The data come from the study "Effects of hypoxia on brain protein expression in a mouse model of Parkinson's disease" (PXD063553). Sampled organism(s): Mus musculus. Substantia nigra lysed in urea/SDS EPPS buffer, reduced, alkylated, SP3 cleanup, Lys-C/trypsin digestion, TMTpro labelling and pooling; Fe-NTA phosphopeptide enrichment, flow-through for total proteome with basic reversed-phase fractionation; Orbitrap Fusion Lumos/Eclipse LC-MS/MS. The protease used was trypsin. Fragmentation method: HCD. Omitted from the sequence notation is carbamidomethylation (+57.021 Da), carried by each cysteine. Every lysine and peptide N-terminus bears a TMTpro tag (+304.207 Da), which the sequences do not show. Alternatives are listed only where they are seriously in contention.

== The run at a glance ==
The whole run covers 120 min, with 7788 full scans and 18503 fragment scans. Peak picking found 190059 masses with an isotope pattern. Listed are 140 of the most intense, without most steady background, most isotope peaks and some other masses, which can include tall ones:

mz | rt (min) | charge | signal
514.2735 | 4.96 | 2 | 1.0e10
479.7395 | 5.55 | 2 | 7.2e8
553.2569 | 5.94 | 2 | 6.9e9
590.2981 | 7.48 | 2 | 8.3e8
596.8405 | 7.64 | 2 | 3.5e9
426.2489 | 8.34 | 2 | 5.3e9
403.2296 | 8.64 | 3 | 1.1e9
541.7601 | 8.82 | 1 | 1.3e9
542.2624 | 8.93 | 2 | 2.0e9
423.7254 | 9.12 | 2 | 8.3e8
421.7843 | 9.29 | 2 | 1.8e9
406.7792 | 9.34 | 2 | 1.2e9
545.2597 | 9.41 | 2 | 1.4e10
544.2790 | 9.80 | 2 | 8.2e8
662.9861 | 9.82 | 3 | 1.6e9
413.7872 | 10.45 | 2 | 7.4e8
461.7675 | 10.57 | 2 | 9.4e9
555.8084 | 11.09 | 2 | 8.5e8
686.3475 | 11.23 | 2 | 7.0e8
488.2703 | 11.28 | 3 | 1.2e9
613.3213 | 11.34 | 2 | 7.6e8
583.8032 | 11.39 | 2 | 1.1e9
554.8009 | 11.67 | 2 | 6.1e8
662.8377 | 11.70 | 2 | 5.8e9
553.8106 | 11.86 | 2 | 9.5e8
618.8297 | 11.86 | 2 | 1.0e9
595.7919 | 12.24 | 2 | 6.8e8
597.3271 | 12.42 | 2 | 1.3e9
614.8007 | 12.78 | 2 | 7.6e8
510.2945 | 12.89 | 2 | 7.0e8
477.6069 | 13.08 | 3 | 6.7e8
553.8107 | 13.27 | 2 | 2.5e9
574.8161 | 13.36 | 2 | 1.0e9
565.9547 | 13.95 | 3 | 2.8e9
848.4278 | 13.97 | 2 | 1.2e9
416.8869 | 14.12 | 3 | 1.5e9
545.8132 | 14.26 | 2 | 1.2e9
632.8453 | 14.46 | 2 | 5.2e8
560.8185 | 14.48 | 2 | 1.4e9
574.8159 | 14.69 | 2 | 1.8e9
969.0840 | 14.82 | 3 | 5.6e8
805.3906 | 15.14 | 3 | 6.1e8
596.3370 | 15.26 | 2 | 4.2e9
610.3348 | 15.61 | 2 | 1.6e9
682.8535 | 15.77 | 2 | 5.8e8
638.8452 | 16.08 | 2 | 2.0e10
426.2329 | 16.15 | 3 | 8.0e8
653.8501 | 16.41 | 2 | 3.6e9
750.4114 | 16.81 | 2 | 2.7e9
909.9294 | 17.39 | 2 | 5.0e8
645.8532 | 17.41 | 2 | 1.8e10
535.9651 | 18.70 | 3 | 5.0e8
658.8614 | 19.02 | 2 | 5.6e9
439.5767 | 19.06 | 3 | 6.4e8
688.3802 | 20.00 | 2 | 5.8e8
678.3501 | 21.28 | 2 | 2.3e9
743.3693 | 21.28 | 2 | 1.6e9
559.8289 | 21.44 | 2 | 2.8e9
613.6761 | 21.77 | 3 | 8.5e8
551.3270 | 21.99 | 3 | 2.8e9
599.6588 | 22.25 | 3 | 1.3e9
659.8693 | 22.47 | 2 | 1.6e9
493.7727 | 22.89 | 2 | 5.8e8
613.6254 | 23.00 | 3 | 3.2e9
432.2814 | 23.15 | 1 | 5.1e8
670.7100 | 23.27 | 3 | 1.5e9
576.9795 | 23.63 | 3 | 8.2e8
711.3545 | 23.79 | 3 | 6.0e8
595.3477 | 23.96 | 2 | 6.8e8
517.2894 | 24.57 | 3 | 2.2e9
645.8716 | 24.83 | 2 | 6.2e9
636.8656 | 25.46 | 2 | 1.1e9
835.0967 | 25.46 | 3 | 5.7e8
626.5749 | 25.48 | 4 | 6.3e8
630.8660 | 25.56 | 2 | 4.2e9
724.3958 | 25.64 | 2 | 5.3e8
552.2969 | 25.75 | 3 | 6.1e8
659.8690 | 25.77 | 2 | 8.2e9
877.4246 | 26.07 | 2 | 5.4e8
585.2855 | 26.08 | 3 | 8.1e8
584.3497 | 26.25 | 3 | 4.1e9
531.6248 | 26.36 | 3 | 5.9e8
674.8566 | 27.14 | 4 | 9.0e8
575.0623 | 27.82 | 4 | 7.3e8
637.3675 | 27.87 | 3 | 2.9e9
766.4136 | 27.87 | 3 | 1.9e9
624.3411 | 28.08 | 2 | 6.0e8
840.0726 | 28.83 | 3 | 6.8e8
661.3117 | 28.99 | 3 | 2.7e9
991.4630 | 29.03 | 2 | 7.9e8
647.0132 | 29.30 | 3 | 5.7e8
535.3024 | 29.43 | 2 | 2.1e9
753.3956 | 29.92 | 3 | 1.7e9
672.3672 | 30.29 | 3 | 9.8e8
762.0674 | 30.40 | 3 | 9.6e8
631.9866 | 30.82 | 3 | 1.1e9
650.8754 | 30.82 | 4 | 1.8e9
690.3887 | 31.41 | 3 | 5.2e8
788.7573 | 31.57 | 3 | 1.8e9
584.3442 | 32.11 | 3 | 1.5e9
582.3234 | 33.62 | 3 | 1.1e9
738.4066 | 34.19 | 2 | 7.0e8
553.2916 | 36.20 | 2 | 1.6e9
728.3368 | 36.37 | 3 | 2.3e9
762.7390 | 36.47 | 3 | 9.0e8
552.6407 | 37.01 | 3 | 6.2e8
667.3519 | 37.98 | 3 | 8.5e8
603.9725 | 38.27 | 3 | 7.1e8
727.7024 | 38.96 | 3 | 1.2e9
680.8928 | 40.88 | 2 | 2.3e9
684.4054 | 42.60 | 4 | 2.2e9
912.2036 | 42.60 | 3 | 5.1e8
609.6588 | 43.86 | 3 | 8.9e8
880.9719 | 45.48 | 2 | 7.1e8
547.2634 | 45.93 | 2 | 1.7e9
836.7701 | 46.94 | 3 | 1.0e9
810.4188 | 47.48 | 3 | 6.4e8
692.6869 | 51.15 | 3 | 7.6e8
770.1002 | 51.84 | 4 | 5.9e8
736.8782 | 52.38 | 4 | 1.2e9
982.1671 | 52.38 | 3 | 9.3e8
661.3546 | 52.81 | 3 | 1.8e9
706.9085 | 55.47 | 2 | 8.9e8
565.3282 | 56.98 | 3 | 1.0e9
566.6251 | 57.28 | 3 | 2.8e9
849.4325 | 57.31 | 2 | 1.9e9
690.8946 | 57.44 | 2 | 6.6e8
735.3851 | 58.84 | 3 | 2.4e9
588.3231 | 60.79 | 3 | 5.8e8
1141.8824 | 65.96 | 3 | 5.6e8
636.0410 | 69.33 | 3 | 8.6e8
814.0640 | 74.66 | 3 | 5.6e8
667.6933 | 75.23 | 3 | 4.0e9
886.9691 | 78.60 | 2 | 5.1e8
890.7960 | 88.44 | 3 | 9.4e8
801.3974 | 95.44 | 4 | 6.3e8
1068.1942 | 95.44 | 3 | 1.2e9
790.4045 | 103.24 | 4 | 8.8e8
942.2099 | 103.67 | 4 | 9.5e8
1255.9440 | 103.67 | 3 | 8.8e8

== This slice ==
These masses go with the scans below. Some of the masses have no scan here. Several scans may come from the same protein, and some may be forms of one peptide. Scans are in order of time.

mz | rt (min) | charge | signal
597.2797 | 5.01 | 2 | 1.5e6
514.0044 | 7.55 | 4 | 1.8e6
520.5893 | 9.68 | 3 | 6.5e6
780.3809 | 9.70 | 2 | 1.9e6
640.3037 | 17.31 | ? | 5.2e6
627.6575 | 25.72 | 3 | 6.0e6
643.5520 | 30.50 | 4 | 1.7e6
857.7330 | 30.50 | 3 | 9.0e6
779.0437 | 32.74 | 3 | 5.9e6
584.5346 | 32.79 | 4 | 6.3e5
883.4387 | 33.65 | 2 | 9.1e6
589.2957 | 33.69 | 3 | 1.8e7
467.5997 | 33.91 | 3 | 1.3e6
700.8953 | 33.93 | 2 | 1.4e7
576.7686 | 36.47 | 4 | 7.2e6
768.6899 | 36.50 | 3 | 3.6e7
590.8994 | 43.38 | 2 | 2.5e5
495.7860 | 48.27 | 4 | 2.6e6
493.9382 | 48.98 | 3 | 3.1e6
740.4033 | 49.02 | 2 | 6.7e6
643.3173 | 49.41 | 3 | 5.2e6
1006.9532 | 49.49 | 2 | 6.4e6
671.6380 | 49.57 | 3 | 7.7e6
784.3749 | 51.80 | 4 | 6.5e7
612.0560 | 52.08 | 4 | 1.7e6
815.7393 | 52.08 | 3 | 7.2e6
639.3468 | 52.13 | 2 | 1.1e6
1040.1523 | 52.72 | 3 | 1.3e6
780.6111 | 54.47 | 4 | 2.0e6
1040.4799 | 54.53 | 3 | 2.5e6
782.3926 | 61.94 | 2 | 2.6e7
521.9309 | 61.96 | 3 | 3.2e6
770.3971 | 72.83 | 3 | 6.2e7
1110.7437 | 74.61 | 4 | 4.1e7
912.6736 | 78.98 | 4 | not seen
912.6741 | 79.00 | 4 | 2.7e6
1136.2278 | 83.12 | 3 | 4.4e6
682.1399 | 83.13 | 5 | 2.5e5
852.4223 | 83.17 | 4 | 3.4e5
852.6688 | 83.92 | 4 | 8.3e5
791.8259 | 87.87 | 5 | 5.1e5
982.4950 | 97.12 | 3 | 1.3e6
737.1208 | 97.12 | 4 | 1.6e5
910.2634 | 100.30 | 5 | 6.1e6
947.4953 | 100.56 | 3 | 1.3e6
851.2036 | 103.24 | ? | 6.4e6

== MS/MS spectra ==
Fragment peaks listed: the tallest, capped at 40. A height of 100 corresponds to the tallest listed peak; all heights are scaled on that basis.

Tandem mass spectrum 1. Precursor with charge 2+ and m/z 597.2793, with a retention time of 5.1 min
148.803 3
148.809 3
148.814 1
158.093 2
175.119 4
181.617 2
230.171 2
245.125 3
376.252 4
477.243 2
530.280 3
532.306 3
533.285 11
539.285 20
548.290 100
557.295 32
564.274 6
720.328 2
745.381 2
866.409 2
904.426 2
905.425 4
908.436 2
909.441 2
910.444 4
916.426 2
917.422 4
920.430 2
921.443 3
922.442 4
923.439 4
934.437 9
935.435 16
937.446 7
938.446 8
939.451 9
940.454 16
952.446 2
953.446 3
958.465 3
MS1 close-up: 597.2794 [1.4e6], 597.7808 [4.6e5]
Match: ASS(+79.97)SGSASR
Probability correct: 0.65
Competing matches: AS(+79.97)SSGSASR, probability 0.35
Positional isomers that this scan does not fully resolve.
Explained peaks (top candidate): 158.093 = y1-17; 175.119 = y1; 245.125 = y2-17; 376.252 = b1; 477.243 = y5; 532.306 = b3-98; 548.290 = prec-98^2; 564.274 = y6; 720.328 = y8-98; 921.443 = b8-98

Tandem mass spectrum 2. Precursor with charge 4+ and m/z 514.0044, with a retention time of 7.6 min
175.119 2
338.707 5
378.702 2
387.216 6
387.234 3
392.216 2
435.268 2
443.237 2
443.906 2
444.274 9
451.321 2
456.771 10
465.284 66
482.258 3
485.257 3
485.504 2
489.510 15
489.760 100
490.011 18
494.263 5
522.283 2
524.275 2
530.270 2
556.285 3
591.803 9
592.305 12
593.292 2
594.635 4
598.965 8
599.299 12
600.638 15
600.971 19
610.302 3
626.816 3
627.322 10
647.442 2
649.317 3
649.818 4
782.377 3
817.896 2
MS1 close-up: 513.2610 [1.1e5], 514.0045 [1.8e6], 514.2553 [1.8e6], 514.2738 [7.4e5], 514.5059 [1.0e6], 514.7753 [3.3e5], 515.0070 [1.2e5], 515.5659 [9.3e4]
Match: AGS(+79.97)RDAAQERPSGPGGR
Probability correct: 0.99
Explained peaks: 175.119 = y1; 387.216 = b5-98^2; 392.216 = y8^2; 443.237 = y5; 489.510 = prec-98^4; 522.283 = b8-98^2; 530.270 = y6; 556.285 = y11^2; 591.803 = y12^2; 592.305 = y12^2+i; 627.322 = y7; 649.317 = y13^2; 649.818 = y13^2+i

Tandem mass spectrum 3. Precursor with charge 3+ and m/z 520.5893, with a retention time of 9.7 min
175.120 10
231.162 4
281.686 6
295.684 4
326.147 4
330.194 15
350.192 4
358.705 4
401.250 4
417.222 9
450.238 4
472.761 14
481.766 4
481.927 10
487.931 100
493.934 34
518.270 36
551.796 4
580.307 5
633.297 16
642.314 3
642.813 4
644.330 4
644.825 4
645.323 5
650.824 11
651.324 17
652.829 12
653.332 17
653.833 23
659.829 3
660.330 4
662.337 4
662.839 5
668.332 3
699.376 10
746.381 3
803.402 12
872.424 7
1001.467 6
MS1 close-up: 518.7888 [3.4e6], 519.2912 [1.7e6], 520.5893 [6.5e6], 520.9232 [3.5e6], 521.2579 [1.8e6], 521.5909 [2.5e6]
Match: RES(+79.97)GLDTGGQR
Probability correct: 0.99
Explained peaks: 175.120 = y1; 231.162 = b1^2; 295.684 = b2^2; 330.194 = b3-98^2; 358.705 = b4-98^2; 417.222 = y4; 472.761 = b6-98^2; 487.931 = prec-98^3; 518.270 = y5; 551.796 = b8-98^2; 580.307 = b9-98^2; 633.297 = y6; 644.330 = b10-98^2; 746.381 = y7; 803.402 = y8; 872.424 = y9-98; 1001.467 = y10-98

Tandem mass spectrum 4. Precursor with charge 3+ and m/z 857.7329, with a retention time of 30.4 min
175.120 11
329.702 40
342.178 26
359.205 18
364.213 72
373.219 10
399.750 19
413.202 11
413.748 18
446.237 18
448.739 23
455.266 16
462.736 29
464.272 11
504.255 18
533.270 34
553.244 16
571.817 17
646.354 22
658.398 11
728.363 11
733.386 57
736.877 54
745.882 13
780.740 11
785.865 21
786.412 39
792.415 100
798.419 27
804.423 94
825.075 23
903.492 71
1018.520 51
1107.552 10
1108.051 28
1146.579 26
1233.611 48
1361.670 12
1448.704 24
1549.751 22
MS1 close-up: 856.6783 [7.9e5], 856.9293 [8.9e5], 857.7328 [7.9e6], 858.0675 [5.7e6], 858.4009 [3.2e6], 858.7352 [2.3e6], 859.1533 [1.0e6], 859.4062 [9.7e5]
Match: RQS(+79.97)S(+79.97)VTSQSQDVASLSSPSR
Probability correct: 0.99
Explained peaks: 175.120 = y1; 329.702 = b3-98^2; 342.178 = y3-17; 359.205 = y3; 413.202 = b4-98^2; 446.237 = y4; 462.736 = b5-98^2; 533.270 = y5; 553.244 = b6-18^2; 646.354 = y6; 658.398 = b3-98; 733.386 = y7; 785.865 = b11-98^2; 786.412 = y8-18; 804.423 = y8; 825.075 = prec-98^3; 903.492 = y9; 1018.520 = y10; 1146.579 = y11; 1233.611 = y12; 1361.670 = y13; 1448.704 = y14; 1549.751 = y15

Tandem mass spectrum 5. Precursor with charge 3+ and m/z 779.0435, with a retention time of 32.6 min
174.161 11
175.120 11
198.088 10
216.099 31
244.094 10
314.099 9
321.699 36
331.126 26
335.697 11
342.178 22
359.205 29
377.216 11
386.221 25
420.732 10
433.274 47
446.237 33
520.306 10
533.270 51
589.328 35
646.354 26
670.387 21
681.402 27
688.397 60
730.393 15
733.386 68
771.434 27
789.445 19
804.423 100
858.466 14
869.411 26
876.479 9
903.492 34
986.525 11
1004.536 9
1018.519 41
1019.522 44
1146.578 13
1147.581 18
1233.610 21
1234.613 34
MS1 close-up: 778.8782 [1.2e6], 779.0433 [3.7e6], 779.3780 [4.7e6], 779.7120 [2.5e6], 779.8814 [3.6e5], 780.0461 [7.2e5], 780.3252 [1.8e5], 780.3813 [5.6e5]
Compared with scan 4, this peptide measures about 236.07 Da lighter. Recurring here: that scan's y5, y6, y7, y8, y9, y10, y11 and y12.
Match: QSS(+79.97)VTSQSQDVASLSSPSR
Probability correct: 0.95
Explained peaks: 175.120 = y1; 198.088 = internal SQ-18; 216.099 = internal SQ; 244.094 = internal QD; 331.126 = internal SQD; 342.178 = y3-17; 359.205 = y3; 433.274 = b1; 446.237 = y4; 520.306 = b2; 533.270 = y5; 589.328 = b3-98; 646.354 = y6; 688.397 = b4-98; 733.386 = y7; 789.445 = b5-98; 804.423 = y8; 869.411 = b5-18; 876.479 = b6-98; 903.492 = y9; 1004.536 = b7-98; 1018.519 = y10; 1019.522 = y10+i; 1146.578 = y11; 1147.581 = y11+i; 1233.610 = y12

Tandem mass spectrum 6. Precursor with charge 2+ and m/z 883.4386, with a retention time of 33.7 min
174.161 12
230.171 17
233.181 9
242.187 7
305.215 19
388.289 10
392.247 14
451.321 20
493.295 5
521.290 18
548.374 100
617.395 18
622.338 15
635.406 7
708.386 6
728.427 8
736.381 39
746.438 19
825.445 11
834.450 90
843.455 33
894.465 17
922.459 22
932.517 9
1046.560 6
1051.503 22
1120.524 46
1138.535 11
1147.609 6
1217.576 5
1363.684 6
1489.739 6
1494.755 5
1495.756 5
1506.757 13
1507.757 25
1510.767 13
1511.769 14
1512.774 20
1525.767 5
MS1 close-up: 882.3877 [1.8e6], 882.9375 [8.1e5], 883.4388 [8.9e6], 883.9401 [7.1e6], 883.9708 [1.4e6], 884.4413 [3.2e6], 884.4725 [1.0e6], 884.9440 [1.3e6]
Match: SETNWES(+79.97)PK
Probability correct: 0.99
Explained peaks: 305.215 = intact tag; 392.247 = b1; 451.321 = y1; 493.295 = a2; 521.290 = b2; 548.374 = y2; 617.395 = y3-98; 622.338 = b3; 708.386 = a4; 736.381 = b4; 746.438 = y4-98; 834.450 = prec-98^2; 894.465 = a5; 922.459 = b5; 932.517 = y5-98; 1046.560 = y6-98; 1051.503 = b6; 1120.524 = b7-98; 1147.609 = y7-98; 1217.576 = b8-98

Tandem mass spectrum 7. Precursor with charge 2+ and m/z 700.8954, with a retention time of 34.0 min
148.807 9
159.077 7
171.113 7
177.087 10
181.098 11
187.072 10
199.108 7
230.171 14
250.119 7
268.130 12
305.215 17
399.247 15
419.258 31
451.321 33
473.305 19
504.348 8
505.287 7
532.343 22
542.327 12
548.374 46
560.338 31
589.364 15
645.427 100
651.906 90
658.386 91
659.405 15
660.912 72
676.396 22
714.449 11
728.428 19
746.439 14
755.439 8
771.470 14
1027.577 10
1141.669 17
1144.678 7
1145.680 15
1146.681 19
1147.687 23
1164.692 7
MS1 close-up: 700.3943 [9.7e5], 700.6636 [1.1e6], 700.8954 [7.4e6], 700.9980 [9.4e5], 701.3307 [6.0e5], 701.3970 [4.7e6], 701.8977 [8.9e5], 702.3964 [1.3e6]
Match: NLGS(+79.97)PPK
Probability correct: 0.99
Explained peaks: 171.113 = internal LG; 305.215 = intact tag; 419.258 = b1; 451.321 = y1; 504.348 = a2; 532.343 = b2; 548.374 = y2; 589.364 = b3; 645.427 = y3; 651.906 = prec-98^2; 658.386 = b4-98; 714.449 = y4-98; 755.439 = b5-98; 771.470 = y5-98

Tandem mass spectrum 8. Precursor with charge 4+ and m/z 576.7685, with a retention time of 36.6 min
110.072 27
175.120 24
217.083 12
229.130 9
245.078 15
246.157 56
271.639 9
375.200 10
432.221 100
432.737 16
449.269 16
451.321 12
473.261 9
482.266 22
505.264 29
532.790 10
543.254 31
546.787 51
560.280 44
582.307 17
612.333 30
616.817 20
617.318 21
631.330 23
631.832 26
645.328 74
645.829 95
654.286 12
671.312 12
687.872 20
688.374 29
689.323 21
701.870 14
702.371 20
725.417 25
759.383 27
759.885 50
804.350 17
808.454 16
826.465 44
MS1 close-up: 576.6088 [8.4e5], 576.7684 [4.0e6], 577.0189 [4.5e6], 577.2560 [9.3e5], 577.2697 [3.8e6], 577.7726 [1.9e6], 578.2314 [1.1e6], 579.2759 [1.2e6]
Match: GSYLTHEAS(+79.97)GLDEQGEAR
Probability correct: 0.99
Explained peaks: 110.072 = imm H; 175.120 = y1; 217.083 = internal DE-28; 229.130 = y2-17; 245.078 = internal DE; 246.157 = y2; 271.639 = y5-18^2; 375.200 = y3; 432.221 = y4; 449.269 = b2; 473.261 = b6-18^2; 482.266 = b6^2; 543.254 = y5-17; 546.787 = b7^2; 560.280 = y5; 582.307 = b8^2; 612.333 = b3; 616.817 = b9-98^2; 617.318 = b9-98^2+i; 645.328 = b10-98^2; 645.829 = b10-98^2+i; 671.312 = y6-18; 689.323 = y6; 701.870 = b11-98^2; 702.371 = b11-98^2+i; 725.417 = b4; 759.383 = b12-98^2; 759.885 = b12-98^2+i; 804.350 = y7; 808.454 = b5-18; 826.465 = b5

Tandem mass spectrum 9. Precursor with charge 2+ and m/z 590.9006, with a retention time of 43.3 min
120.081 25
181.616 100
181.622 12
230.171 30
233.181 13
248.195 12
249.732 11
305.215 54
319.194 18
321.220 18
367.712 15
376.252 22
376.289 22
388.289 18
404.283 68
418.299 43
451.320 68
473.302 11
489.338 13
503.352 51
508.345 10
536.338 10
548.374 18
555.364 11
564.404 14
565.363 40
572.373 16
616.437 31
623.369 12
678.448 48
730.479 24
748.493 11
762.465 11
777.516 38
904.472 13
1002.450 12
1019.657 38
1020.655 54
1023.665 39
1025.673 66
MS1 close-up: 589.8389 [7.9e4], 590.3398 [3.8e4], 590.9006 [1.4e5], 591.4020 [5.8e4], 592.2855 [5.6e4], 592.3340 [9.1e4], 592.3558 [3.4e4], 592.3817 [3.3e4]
Match: unidentified

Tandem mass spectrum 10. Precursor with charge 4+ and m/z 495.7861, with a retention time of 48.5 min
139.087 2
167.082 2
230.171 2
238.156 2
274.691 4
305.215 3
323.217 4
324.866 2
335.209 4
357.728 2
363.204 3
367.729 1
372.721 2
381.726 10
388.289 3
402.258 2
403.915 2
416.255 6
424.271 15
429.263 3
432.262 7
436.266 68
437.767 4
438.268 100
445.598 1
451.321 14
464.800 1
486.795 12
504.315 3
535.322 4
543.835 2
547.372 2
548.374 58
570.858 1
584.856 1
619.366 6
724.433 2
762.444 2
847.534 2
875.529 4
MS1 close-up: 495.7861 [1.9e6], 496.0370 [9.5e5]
Match: REATLPPVS(+79.97)PPK
Probability correct: 0.99
Explained peaks: 274.691 = y2^2; 305.215 = intact tag; 323.217 = y3^2; 357.728 = y4-98^2; 372.721 = b4-18^2; 381.726 = b4^2; 429.263 = b5-18^2; 438.268 = b5^2; 451.321 = y1; 486.795 = b6^2; 504.315 = y7-98^2; 535.322 = b7^2; 548.374 = y2; 584.856 = b8^2; 619.366 = b9-98^2; 762.444 = b4; 847.534 = a5; 875.529 = b5

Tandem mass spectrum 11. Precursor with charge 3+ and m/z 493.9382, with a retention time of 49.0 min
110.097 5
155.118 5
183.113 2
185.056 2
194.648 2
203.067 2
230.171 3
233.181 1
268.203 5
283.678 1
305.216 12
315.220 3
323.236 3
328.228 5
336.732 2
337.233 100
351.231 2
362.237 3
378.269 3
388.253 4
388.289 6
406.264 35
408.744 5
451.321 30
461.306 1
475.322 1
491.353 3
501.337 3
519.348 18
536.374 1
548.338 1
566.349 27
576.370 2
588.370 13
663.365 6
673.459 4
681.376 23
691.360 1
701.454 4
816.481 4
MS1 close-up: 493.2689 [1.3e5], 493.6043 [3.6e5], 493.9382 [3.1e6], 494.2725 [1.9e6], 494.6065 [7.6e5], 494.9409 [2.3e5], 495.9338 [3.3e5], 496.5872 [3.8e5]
Match: TLS(+79.97)LDDK
Probability correct: 0.99
Explained peaks: 283.678 = y2^2; 305.216 = intact tag; 378.269 = a1; 406.264 = b1; 451.321 = y1; 491.353 = a2; 501.337 = b2-18; 519.348 = b2; 548.338 = y2-18; 566.349 = y2; 588.370 = b3-98; 663.365 = y3-18; 681.376 = y3; 701.454 = b4-98; 816.481 = b5-98

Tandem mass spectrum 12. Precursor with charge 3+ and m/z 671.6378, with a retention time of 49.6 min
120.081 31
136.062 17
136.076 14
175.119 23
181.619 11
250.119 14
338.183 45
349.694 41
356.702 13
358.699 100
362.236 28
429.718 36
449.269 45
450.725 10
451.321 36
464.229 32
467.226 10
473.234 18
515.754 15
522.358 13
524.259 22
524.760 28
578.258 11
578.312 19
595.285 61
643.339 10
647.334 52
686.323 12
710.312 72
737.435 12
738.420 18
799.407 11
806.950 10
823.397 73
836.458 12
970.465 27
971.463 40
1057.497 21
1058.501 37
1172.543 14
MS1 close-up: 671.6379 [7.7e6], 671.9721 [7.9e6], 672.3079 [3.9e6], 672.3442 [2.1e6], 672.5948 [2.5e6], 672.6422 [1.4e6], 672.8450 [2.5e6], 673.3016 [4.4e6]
Match: GSES(+79.97)PNSFLDQEYR
Probability correct: 0.99
Explained peaks: 120.081 = imm F; 136.076 = imm Y; 175.119 = y1; 338.183 = y2; 362.236 = b1; 449.269 = b2; 467.226 = y3; 578.258 = y4-17; 578.312 = b3; 595.285 = y4; 647.334 = b4-98; 710.312 = y5; 823.397 = y6; 970.465 = y7; 1057.497 = y8

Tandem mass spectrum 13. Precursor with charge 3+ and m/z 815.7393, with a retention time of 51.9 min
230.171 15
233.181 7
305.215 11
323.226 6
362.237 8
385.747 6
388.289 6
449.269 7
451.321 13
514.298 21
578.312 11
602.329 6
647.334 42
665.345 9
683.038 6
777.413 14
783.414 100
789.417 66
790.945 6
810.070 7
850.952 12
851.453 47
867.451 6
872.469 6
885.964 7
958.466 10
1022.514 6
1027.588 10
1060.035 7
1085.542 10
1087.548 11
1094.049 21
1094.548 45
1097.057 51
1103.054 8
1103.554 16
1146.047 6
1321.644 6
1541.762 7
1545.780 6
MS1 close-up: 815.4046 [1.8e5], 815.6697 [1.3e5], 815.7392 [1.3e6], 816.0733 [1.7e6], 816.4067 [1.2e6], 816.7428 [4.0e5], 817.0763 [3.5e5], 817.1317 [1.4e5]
Relative to scan 12, this peptide measures about 432.30 Da heavier. The peaks in common include scan 12's b1, b2 and b3. Moved by the same mass: that scan's y4 to 1027.588 (y5 here).
Match: GSES(+79.97)PNSFLDQEYRK
Probability correct: 0.95
Competing matches: GSESPNS(+79.97)FLDQEYRK, probability 0.05
Positional isomers that this scan does not fully resolve.
Explained peaks (top candidate): 305.215 = intact tag; 362.237 = b1; 385.747 = y3^2; 449.269 = b2; 451.321 = y1; 514.298 = y5^2; 578.312 = b3; 647.334 = b4-98; 810.070 = prec-17^3; 850.952 = y11^2; 1027.588 = y5

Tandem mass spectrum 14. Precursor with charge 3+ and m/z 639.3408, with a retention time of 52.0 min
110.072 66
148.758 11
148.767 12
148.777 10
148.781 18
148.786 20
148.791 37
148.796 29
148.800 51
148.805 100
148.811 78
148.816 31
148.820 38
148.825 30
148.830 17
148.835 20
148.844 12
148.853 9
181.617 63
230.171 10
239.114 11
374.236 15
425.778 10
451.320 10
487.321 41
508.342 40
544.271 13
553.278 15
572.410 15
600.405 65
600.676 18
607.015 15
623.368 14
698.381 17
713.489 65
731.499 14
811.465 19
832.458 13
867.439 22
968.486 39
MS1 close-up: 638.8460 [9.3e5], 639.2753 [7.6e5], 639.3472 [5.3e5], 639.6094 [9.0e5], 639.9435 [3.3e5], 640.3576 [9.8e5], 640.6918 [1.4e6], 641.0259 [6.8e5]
Match: no reliable match

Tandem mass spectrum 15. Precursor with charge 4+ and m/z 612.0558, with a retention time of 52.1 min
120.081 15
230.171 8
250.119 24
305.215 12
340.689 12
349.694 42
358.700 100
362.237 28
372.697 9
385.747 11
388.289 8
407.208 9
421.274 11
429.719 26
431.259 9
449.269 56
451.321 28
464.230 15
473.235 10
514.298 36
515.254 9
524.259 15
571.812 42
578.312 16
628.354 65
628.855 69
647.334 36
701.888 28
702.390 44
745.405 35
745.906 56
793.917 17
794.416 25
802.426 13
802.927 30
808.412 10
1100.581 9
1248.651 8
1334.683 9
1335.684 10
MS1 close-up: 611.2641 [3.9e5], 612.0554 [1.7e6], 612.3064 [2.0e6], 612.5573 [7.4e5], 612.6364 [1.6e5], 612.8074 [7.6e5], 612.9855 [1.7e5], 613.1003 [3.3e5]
The same neutral mass as scan 13, in a different charge state and at about the same time. Shared peaks include scan 13's b1, b2, b3, y1, y3^2 and y5^2.
Match: GSES(+79.97)PNSFLDQEYRK
Probability correct: 0.99
Explained peaks: 120.081 = imm F; 305.215 = intact tag; 362.237 = b1; 385.747 = y3^2; 421.274 = a2; 431.259 = b2-18; 449.269 = b2; 451.321 = y1; 514.298 = y5^2; 571.812 = y6^2; 578.312 = b3; 628.354 = y7^2; 628.855 = y7^2+i; 647.334 = b4-98; 701.888 = y8^2; 702.390 = y8^2+i; 745.405 = y9^2; 745.906 = y9^2+i; 793.917 = y10-17^2; 794.416 = y10-17^2+i; 802.426 = y10^2

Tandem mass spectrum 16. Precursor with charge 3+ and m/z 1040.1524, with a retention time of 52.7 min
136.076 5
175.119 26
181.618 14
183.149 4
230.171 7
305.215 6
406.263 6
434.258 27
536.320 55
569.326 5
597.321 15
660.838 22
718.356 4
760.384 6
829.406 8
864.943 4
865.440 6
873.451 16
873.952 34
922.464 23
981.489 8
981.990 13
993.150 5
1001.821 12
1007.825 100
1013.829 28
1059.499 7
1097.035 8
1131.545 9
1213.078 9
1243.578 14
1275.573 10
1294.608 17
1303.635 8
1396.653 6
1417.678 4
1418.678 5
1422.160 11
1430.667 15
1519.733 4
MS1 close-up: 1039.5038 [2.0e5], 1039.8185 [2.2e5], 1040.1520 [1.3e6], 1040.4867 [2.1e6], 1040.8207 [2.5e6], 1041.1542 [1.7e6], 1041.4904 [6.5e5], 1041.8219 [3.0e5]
Match: EYYS(+79.97)TESEPLTNGGQRPSSDTFLR
Probability correct: 0.75
Competing matches: EYYST(+79.97)ESEPLTNGGQRPSSDTFLR, probability 0.10
Positional isomers that this scan does not fully resolve.
Explained peaks (top candidate): 136.076 = imm Y; 175.119 = y1; 305.215 = intact tag; 406.263 = a1; 434.258 = b1; 536.320 = y4; 569.326 = a2; 597.321 = b2; 660.838 = y12^2; 760.384 = b3; 829.406 = b4-98; 864.943 = y16-17^2; 865.440 = y16-17^2+i; 873.451 = y16^2; 922.464 = y8; 981.489 = y18^2; 981.990 = y18^2+i; 1059.499 = b6-98; 1275.573 = b8-98; 1303.635 = y12-17; 1417.678 = y13-17; 1418.678 = y13-17+i

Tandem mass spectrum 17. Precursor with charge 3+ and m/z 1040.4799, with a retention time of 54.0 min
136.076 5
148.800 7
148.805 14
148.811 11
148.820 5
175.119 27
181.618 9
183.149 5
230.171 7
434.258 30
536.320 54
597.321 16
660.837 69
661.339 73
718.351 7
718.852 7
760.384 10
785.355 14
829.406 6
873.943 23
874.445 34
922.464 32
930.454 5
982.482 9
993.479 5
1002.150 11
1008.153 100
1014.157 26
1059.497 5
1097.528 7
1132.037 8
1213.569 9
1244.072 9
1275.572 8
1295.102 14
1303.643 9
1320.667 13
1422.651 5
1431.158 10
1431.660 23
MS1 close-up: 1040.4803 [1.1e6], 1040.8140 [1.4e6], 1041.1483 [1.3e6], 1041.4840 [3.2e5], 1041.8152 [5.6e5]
Match: EYYSTESEPLT(+79.97)N(+0.98)GGQRPSSDTFLR
Probability correct: 0.90
Explained peaks: 136.076 = imm Y; 175.119 = y1; 434.258 = b1; 536.320 = y4; 597.321 = b2; 660.837 = y12^2; 661.339 = y12^2+i; 718.351 = y13^2; 718.852 = y13^2+i; 760.384 = b3; 829.406 = b4-18; 922.464 = y8; 930.454 = b5-18; 1059.497 = b6-18; 1275.572 = b8-18; 1303.643 = y12-17; 1320.667 = y12

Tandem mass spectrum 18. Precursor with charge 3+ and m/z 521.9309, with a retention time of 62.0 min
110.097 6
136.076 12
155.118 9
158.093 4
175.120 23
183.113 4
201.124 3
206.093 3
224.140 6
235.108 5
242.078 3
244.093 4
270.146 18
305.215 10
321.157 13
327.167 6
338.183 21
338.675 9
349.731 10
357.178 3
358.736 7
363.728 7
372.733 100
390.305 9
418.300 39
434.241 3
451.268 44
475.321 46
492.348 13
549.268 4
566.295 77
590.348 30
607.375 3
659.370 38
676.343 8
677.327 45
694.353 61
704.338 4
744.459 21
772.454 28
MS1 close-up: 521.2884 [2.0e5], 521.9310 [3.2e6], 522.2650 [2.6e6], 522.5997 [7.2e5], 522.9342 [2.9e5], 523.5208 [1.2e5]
Match: LGDS(+79.97)LQDLYR
Probability correct: 0.99
Explained peaks: 136.076 = imm Y; 158.093 = y1-17; 175.120 = y1; 244.093 = internal QD; 305.215 = intact tag; 321.157 = y2-17; 338.183 = y2; 338.675 = y5-18^2; 357.178 = internal LQD; 390.305 = a1; 418.300 = b1; 434.241 = y3-17; 451.268 = y3; 475.321 = b2; 549.268 = y4-17; 566.295 = y4; 590.348 = b3; 659.370 = b4-98; 676.343 = y5-18; 677.327 = y5-17; 694.353 = y5; 772.454 = b5-98

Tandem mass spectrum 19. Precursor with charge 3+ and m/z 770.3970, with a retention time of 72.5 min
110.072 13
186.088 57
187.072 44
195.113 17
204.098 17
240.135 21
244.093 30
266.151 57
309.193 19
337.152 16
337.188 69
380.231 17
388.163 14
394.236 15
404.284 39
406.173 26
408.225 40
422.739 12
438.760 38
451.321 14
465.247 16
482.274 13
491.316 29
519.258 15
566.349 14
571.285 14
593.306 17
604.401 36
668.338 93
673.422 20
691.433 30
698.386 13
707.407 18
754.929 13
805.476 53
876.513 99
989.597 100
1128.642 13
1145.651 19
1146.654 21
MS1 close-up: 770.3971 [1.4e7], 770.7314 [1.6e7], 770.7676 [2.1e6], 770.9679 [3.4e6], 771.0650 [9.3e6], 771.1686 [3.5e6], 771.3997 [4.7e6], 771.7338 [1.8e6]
Match: VSLSNALSS(+79.97)PTSLPPAAAGQG
Probability correct: 0.80
Competing matches: VSLSNALS(+79.97)SPTSLPPAAAGQG, probability 0.10; VSLSNALSSPTS(+79.97)LPPAAAGQG, probability 0.05
Positional isomers that this scan does not fully resolve.
Explained peaks (top candidate): 186.088 = y2-18; 187.072 = y2-17; 195.113 = internal PP; 204.098 = y2; 240.135 = internal PAA; 244.093 = y3-17; 266.151 = internal PPA; 337.188 = internal PPAA; 404.284 = b1; 408.225 = internal PPAAA; 465.247 = internal PPAAAG; 491.316 = b2; 571.285 = y7; 604.401 = b3; 668.338 = y8; 673.422 = b4-18; 691.433 = b4; 805.476 = b5; 876.513 = b6; 989.597 = b7; 1145.651 = b9-98; 1146.654 = b9-98+i

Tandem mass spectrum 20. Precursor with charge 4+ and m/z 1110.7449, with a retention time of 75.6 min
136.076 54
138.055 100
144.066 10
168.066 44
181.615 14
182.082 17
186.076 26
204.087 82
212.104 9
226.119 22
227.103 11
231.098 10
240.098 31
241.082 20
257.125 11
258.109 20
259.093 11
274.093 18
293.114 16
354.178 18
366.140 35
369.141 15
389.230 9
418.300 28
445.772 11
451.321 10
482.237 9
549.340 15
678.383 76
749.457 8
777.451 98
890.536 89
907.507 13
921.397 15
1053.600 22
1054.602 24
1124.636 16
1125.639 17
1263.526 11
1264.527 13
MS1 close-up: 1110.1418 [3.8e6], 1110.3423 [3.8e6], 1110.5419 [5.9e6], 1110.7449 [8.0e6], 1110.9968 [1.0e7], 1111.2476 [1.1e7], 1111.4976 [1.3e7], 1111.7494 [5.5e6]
Match: LMEVLYASDEQEGQTEEPEAEEQAHDQQPQQQEEY
Probability correct: 0.90
Explained peaks: 136.076 = imm Y; 182.082 = y1; 226.119 = internal QP; 227.103 = internal EP; 231.098 = internal TE; 240.098 = internal EQ-18; 241.082 = internal EE-18; 257.125 = internal QQ; 258.109 = internal EQ; 259.093 = internal EE; 293.114 = y2-18; 354.178 = internal QQP; 418.300 = b1; 482.237 = internal QQPQ; 549.340 = b2; 678.383 = b3; 749.457 = a4; 777.451 = b4; 890.536 = b5; 921.397 = y7; 1053.600 = b6; 1054.602 = b6+i; 1124.636 = b7; 1125.639 = b7+i; 1263.526 = y21-17^2

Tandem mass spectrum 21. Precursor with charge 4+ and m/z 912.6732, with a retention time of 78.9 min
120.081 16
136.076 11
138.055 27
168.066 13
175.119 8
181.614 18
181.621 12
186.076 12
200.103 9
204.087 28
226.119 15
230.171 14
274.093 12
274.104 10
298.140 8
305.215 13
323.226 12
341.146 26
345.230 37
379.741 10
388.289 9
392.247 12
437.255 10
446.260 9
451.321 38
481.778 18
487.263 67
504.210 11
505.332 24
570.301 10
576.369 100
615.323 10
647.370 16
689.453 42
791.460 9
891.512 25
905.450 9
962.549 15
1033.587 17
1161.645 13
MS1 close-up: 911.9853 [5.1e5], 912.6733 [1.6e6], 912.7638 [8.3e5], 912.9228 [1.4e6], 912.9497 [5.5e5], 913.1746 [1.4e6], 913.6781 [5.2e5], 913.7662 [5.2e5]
Match: TVAISDAAQLPQDYCTT(+79.97)PGGTLFSTT(+79.97)PGGTR
Probability correct: 0.50
Competing matches: TVAISDAAQLPQDYCTTPGGT(+79.97)LFSTT(+79.97)PGGTR, probability 0.15; TVAISDAAQLPQDYCT(+79.97)TPGGTLFSTT(+79.97)PGGTR, probability 0.10
Positional isomers that this scan does not fully resolve.
Explained peaks (top candidate): 120.081 = imm F; 136.076 = imm Y; 175.119 = y1; 200.103 = internal AQ; 226.119 = internal PQ; 274.104 = internal SDA; 305.215 = intact tag; 341.146 = internal PQD; 487.263 = y5; 504.210 = internal PQDY; 505.332 = b2; 570.301 = y6-98; 576.369 = b3; 689.453 = b4; 891.512 = b6; 905.450 = y9-98; 962.549 = b7; 1033.587 = b8; 1161.645 = b9

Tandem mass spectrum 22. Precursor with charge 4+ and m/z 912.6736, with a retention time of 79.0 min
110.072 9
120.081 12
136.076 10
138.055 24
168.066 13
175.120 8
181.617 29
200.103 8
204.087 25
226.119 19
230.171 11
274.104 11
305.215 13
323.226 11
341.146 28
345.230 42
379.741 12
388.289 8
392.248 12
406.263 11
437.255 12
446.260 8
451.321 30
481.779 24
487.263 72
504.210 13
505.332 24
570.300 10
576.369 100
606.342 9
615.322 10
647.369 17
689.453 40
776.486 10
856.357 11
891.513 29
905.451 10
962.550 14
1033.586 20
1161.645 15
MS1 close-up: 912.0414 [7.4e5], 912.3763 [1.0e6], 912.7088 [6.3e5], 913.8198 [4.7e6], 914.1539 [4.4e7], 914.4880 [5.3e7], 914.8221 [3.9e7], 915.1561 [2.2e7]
Match: TVAISDAAQLPQDYCTT(+79.97)PGGTLFSTT(+79.97)PGGTR
Probability correct: 0.50
Competing matches: TVAISDAAQLPQDYCTTPGGT(+79.97)LFSTT(+79.97)PGGTR, probability 0.15; TVAISDAAQLPQDYCT(+79.97)TPGGTLFSTT(+79.97)PGGTR, probability 0.10; TVAISDAAQLPQDY(+79.97)CTTPGGTLFSTT(+79.97)PGGTR, probability 0.05
Positional isomers that this scan does not fully resolve.
Explained peaks (top candidate): 120.081 = imm F; 136.076 = imm Y; 175.120 = y1; 200.103 = internal AQ; 226.119 = internal PQ; 274.104 = internal SDA; 305.215 = intact tag; 341.146 = internal PQD; 406.263 = b1; 487.263 = y5; 504.210 = internal PQDY; 505.332 = b2; 570.300 = y6-98; 576.369 = b3; 689.453 = b4; 776.486 = b5; 856.357 = y8; 891.513 = b6; 905.451 = y9-98; 962.550 = b7; 1033.586 = b8; 1161.645 = b9

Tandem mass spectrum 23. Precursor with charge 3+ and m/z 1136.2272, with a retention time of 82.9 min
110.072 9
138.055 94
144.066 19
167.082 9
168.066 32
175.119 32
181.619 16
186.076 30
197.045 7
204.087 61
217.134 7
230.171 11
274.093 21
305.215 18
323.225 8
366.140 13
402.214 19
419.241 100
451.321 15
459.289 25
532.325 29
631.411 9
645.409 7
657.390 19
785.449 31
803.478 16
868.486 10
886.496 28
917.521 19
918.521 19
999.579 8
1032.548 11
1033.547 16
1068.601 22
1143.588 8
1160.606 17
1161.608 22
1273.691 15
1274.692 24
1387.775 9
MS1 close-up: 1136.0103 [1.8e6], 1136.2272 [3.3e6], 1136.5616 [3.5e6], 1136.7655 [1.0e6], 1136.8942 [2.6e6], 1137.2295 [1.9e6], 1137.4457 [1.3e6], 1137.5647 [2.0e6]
Match: PGPTQTLS(+79.97)PNGENNNDIIQDNGTIIPFR
Probability correct: 0.99
Explained peaks: 175.119 = y1; 305.215 = intact tag; 402.214 = y3-17; 419.241 = y3; 459.289 = b2; 532.325 = y4; 645.409 = y5; 657.390 = b4; 785.449 = b5; 803.478 = y7; 868.486 = b6-18; 886.496 = b6; 917.521 = y8; 918.521 = y8+i; 999.579 = b7; 1032.548 = y9; 1068.601 = b8-98; 1143.588 = y10-17; 1160.606 = y10; 1161.608 = y10+i; 1273.691 = y11

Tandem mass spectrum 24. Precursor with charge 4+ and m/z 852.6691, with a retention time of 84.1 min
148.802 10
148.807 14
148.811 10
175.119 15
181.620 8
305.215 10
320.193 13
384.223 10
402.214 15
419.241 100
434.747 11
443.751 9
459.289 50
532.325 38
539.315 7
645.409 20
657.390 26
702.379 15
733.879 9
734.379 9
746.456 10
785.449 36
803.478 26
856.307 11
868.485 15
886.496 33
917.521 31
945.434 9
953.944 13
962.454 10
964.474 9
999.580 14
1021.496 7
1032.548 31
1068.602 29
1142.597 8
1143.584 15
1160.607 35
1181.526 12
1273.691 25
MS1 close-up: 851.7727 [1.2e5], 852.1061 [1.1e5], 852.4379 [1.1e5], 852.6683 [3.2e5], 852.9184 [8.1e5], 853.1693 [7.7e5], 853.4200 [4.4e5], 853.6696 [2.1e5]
Against scan 23, this peptide measures about 0.99 Da heavier. The peaks in common include that scan's y3, y4, y5, y7, y8, y9, y10 and y11.
Match: PGPTQTLS(+79.97)PN(+0.98)GENNNDIIQDNGTIIPFR
Probability correct: 0.80
Explained peaks: 175.119 = y1; 305.215 = intact tag; 402.214 = y3-17; 419.241 = y3; 459.289 = b2; 532.325 = y4; 645.409 = y5; 657.390 = b4; 746.456 = y6; 785.449 = b5; 803.478 = y7; 868.485 = b6-18; 886.496 = b6; 917.521 = y8; 999.580 = b7; 1032.548 = y9; 1068.602 = b8-98; 1142.597 = y10-18; 1143.584 = y10-17; 1160.607 = y10; 1273.691 = y11

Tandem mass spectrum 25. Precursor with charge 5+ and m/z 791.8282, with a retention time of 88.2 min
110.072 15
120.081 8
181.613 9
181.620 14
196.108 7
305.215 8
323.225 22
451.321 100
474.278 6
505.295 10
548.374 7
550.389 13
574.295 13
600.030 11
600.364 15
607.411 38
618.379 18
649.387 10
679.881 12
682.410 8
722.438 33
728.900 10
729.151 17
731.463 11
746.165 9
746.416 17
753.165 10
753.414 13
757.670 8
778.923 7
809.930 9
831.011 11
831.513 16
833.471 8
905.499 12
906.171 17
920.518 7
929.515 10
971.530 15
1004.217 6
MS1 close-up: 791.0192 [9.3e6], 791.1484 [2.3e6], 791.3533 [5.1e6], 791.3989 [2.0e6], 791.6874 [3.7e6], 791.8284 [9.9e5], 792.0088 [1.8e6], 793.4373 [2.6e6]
Match: unidentified

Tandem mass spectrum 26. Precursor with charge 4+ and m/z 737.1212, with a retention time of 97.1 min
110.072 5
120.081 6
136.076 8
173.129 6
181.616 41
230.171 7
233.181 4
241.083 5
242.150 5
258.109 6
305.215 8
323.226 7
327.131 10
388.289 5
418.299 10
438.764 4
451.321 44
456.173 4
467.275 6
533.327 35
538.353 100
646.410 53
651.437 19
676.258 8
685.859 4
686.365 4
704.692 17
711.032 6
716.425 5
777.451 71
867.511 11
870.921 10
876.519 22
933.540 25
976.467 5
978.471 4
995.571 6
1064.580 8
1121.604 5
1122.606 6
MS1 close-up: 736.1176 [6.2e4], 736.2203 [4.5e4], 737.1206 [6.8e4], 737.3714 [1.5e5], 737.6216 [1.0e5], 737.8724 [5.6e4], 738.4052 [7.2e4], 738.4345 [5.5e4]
Match: IDIMVGMGYS(+79.97)QEEIQESLSK
Probability correct: 0.85
Competing matches: IDIMVGMGY(+79.97)SQEEIQESLSK, probability 0.10
Positional isomers that this scan does not fully resolve.
Explained peaks (top candidate): 136.076 = imm Y; 242.150 = internal IQ; 258.109 = internal QE; 305.215 = intact tag; 418.299 = b1; 451.321 = y1; 533.327 = b2; 538.353 = y2; 646.410 = b3; 651.437 = y3; 777.451 = b4; 867.511 = y5; 876.519 = b5; 933.540 = b6; 995.571 = y6; 1064.580 = b7; 1121.604 = b8; 1122.606 = b8+i

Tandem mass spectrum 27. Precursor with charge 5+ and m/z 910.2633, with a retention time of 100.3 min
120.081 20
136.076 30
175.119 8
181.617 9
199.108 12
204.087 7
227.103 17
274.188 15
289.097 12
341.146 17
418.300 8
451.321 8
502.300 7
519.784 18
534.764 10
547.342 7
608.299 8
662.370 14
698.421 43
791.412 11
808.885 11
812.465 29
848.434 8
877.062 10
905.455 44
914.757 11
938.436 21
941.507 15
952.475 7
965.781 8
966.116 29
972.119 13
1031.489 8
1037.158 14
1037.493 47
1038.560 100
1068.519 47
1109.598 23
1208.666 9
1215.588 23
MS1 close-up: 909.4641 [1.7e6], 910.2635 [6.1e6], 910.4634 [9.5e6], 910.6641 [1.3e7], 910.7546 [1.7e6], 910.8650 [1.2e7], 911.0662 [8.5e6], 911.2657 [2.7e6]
Match: LEDEGGYFCQLYTEDTHHQIATLTVLVAPENPVVEVR
Probability correct: 0.90
Explained peaks: 120.081 = imm F; 136.076 = imm Y; 175.119 = y1; 199.108 = internal PE-28; 227.103 = internal PE; 274.188 = y2; 289.097 = internal CQ; 341.146 = internal PEN; 418.300 = b1; 502.300 = y4; 519.784 = y9^2; 547.342 = b2; 662.370 = b3; 698.421 = y6; 791.412 = b4; 812.465 = y7; 848.434 = b5; 905.455 = b6; 941.507 = y8; 1038.560 = y9; 1068.519 = b7; 1109.598 = y10; 1208.666 = y11; 1215.588 = b8

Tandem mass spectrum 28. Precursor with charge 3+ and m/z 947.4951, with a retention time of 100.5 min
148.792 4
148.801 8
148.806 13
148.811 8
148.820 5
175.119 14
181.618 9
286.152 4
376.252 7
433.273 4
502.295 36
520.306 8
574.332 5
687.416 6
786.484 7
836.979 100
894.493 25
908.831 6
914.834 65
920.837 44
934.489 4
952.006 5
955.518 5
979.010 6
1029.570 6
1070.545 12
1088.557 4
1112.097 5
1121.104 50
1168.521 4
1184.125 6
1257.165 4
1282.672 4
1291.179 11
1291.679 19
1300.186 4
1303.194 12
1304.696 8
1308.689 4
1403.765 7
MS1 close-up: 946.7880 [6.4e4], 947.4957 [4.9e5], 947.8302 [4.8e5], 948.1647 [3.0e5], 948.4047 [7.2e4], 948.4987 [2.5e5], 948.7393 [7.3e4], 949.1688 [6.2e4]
Match: AGS(+79.97)PQLDDIRVFQNEVLGTLQR
Probability correct: 0.99
Explained peaks: 175.119 = y1; 286.152 = y2-17; 376.252 = b1; 433.273 = b2; 502.295 = b3-98; 574.332 = y5; 687.416 = y6; 786.484 = y7; 836.979 = y14^2; 894.493 = y15^2; 914.834 = prec-98^3; 952.006 = y16^2; 955.518 = b7-98; 979.010 = b15-98^2; 1029.570 = y9; 1070.545 = b8-98; 1112.097 = y19-18^2; 1121.104 = y19^2; 1168.521 = b8; 1184.125 = y21-98^2; 1304.696 = y11; 1403.765 = y12

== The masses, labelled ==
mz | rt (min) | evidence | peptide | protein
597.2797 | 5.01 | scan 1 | ASS(+79.97)SGSASR (site uncertain) | Mapre2
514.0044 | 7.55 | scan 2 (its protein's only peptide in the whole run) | AGS(+79.97)RDAAQERPSGPGGR | Map6d1 (rests on one peptide)
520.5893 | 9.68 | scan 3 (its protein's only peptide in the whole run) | RES(+79.97)GLDTGGQR | Kcna5 (rests on one peptide)
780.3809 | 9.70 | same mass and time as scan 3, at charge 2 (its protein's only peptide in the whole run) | RES(+79.97)GLDTGGQR | Kcna5 (rests on one peptide)
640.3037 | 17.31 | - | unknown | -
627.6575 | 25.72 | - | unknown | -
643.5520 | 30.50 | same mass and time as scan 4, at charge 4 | RQS(+79.97)S(+79.97)VTSQSQDVASLSSPSR | Atp2b2
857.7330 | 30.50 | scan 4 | RQS(+79.97)S(+79.97)VTSQSQDVASLSSPSR | Atp2b2
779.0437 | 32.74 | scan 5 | QSS(+79.97)VTSQSQDVASLSSPSR | Atp2b2
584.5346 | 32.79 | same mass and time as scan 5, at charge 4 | QSS(+79.97)VTSQSQDVASLSSPSR | Atp2b2
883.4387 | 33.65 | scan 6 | SETNWES(+79.97)PK | Mtdh
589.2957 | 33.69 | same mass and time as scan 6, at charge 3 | SETNWES(+79.97)PK | Mtdh
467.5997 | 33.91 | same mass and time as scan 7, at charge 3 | NLGS(+79.97)PPK | Bltp3b
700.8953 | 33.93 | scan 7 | NLGS(+79.97)PPK | Bltp3b
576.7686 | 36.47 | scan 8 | GSYLTHEAS(+79.97)GLDEQGEAR | Cadm4
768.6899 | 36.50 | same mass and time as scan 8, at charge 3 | GSYLTHEAS(+79.97)GLDEQGEAR | Cadm4
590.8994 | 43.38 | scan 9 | unknown | -
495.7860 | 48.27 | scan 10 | REATLPPVS(+79.97)PPK | Eif4g1
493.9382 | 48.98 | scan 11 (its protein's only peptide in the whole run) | TLS(+79.97)LDDK | Inpp5e (rests on one peptide)
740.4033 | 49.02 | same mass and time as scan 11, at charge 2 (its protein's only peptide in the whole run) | TLS(+79.97)LDDK | Inpp5e (rests on one peptide)
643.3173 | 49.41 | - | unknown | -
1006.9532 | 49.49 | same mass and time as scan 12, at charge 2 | GSES(+79.97)PNSFLDQEYR | Cnksr2
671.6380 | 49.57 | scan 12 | GSES(+79.97)PNSFLDQEYR | Cnksr2
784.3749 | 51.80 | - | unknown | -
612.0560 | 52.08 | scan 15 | GSES(+79.97)PNSFLDQEYRK | Cnksr2
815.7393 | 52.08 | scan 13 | GSES(+79.97)PNSFLDQEYRK (site uncertain) | Cnksr2
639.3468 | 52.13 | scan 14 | unknown | -
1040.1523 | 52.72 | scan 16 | EYYS(+79.97)TESEPLTNGGQRPSSDTFLR (site uncertain) | Bltp3b
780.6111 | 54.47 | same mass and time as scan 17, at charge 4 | EYYSTESEPLT(+79.97)N(+0.98)GGQRPSSDTFLR | Bltp3b
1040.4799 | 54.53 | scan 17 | EYYSTESEPLT(+79.97)N(+0.98)GGQRPSSDTFLR | Bltp3b
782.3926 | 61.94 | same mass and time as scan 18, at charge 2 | LGDS(+79.97)LQDLYR | Cnksr2
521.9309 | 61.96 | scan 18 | LGDS(+79.97)LQDLYR | Cnksr2
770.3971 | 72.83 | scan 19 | VSLSNALSS(+79.97)PTSLPPAAAGQG (site uncertain) | Atp2b2
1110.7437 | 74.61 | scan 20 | LMEVLYASDEQEGQTEEPEAEEQAHDQQPQQQEEY | Mapre2
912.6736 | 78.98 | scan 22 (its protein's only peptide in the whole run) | TVAISDAAQLPQDYCTT(+79.97)PGGTLFSTT(+79.97)PGGTR (site uncertain) | Eif4ebp2 (rests on one peptide)
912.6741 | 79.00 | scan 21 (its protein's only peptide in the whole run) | TVAISDAAQLPQDYCTT(+79.97)PGGTLFSTT(+79.97)PGGTR (uncertain) | Eif4ebp2, if the peptide is right (rests on one peptide)
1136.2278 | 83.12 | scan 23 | PGPTQTLS(+79.97)PNGENNNDIIQDNGTIIPFR | Mapre2
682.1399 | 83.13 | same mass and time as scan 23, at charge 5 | PGPTQTLS(+79.97)PNGENNNDIIQDNGTIIPFR | Mapre2
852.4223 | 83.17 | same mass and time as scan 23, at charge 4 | PGPTQTLS(+79.97)PNGENNNDIIQDNGTIIPFR | Mapre2
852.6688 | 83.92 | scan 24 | PGPTQTLS(+79.97)PN(+0.98)GENNNDIIQDNGTIIPFR (uncertain) | Mapre2, if the peptide is right
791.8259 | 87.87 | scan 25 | unknown | -
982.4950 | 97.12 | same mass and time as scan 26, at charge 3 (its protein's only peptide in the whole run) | IDIMVGMGYS(+79.97)QEEIQESLSK (site uncertain) | Mark3 (rests on one peptide)
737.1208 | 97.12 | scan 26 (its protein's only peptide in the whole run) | IDIMVGMGYS(+79.97)QEEIQESLSK (site uncertain) | Mark3 (rests on one peptide)
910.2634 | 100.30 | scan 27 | LEDEGGYFCQLYTEDTHHQIATLTVLVAPENPVVEVR | Cadm4
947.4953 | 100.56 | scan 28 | AGS(+79.97)PQLDDIRVFQNEVLGTLQR | Eif2b5
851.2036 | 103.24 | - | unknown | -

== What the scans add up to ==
- Scans 1, 20 and 23: 3 peptides of Microtubule-associated protein RP/EB family member 2 (Mapre2, Q8R001). These scans cover residues 2-29, 226-234 and 292-326 of its 326 residues. Scan 24 may belong here too.
- Scans 4, 5 and 19: 3 peptides of Calcium-transporting ATPase (Atp2b2, S4R1C4). These scans cover residues 1114-1154 of its 1154 residues.
- Scans 7, 16 and 17: 2 peptides of Bridge-like lipid transfer protein family member 3B (Bltp3b, A2RSJ4). These scans cover residues 411-417 and 771-794 of its 1457 residues.
- Scans 8 and 27: 2 peptides of Cell adhesion molecule 4 (Cadm4, Q8R464). These scans cover residues 96-132 and 353-370 of its 388 residues.
- Scans 12, 13, 15 and 18: 3 peptides of Connector enhancer of kinase suppressor of ras 2 (Cnksr2, Q80YA9). These scans cover residues 387-401 and 903-912 of its 1032 residues.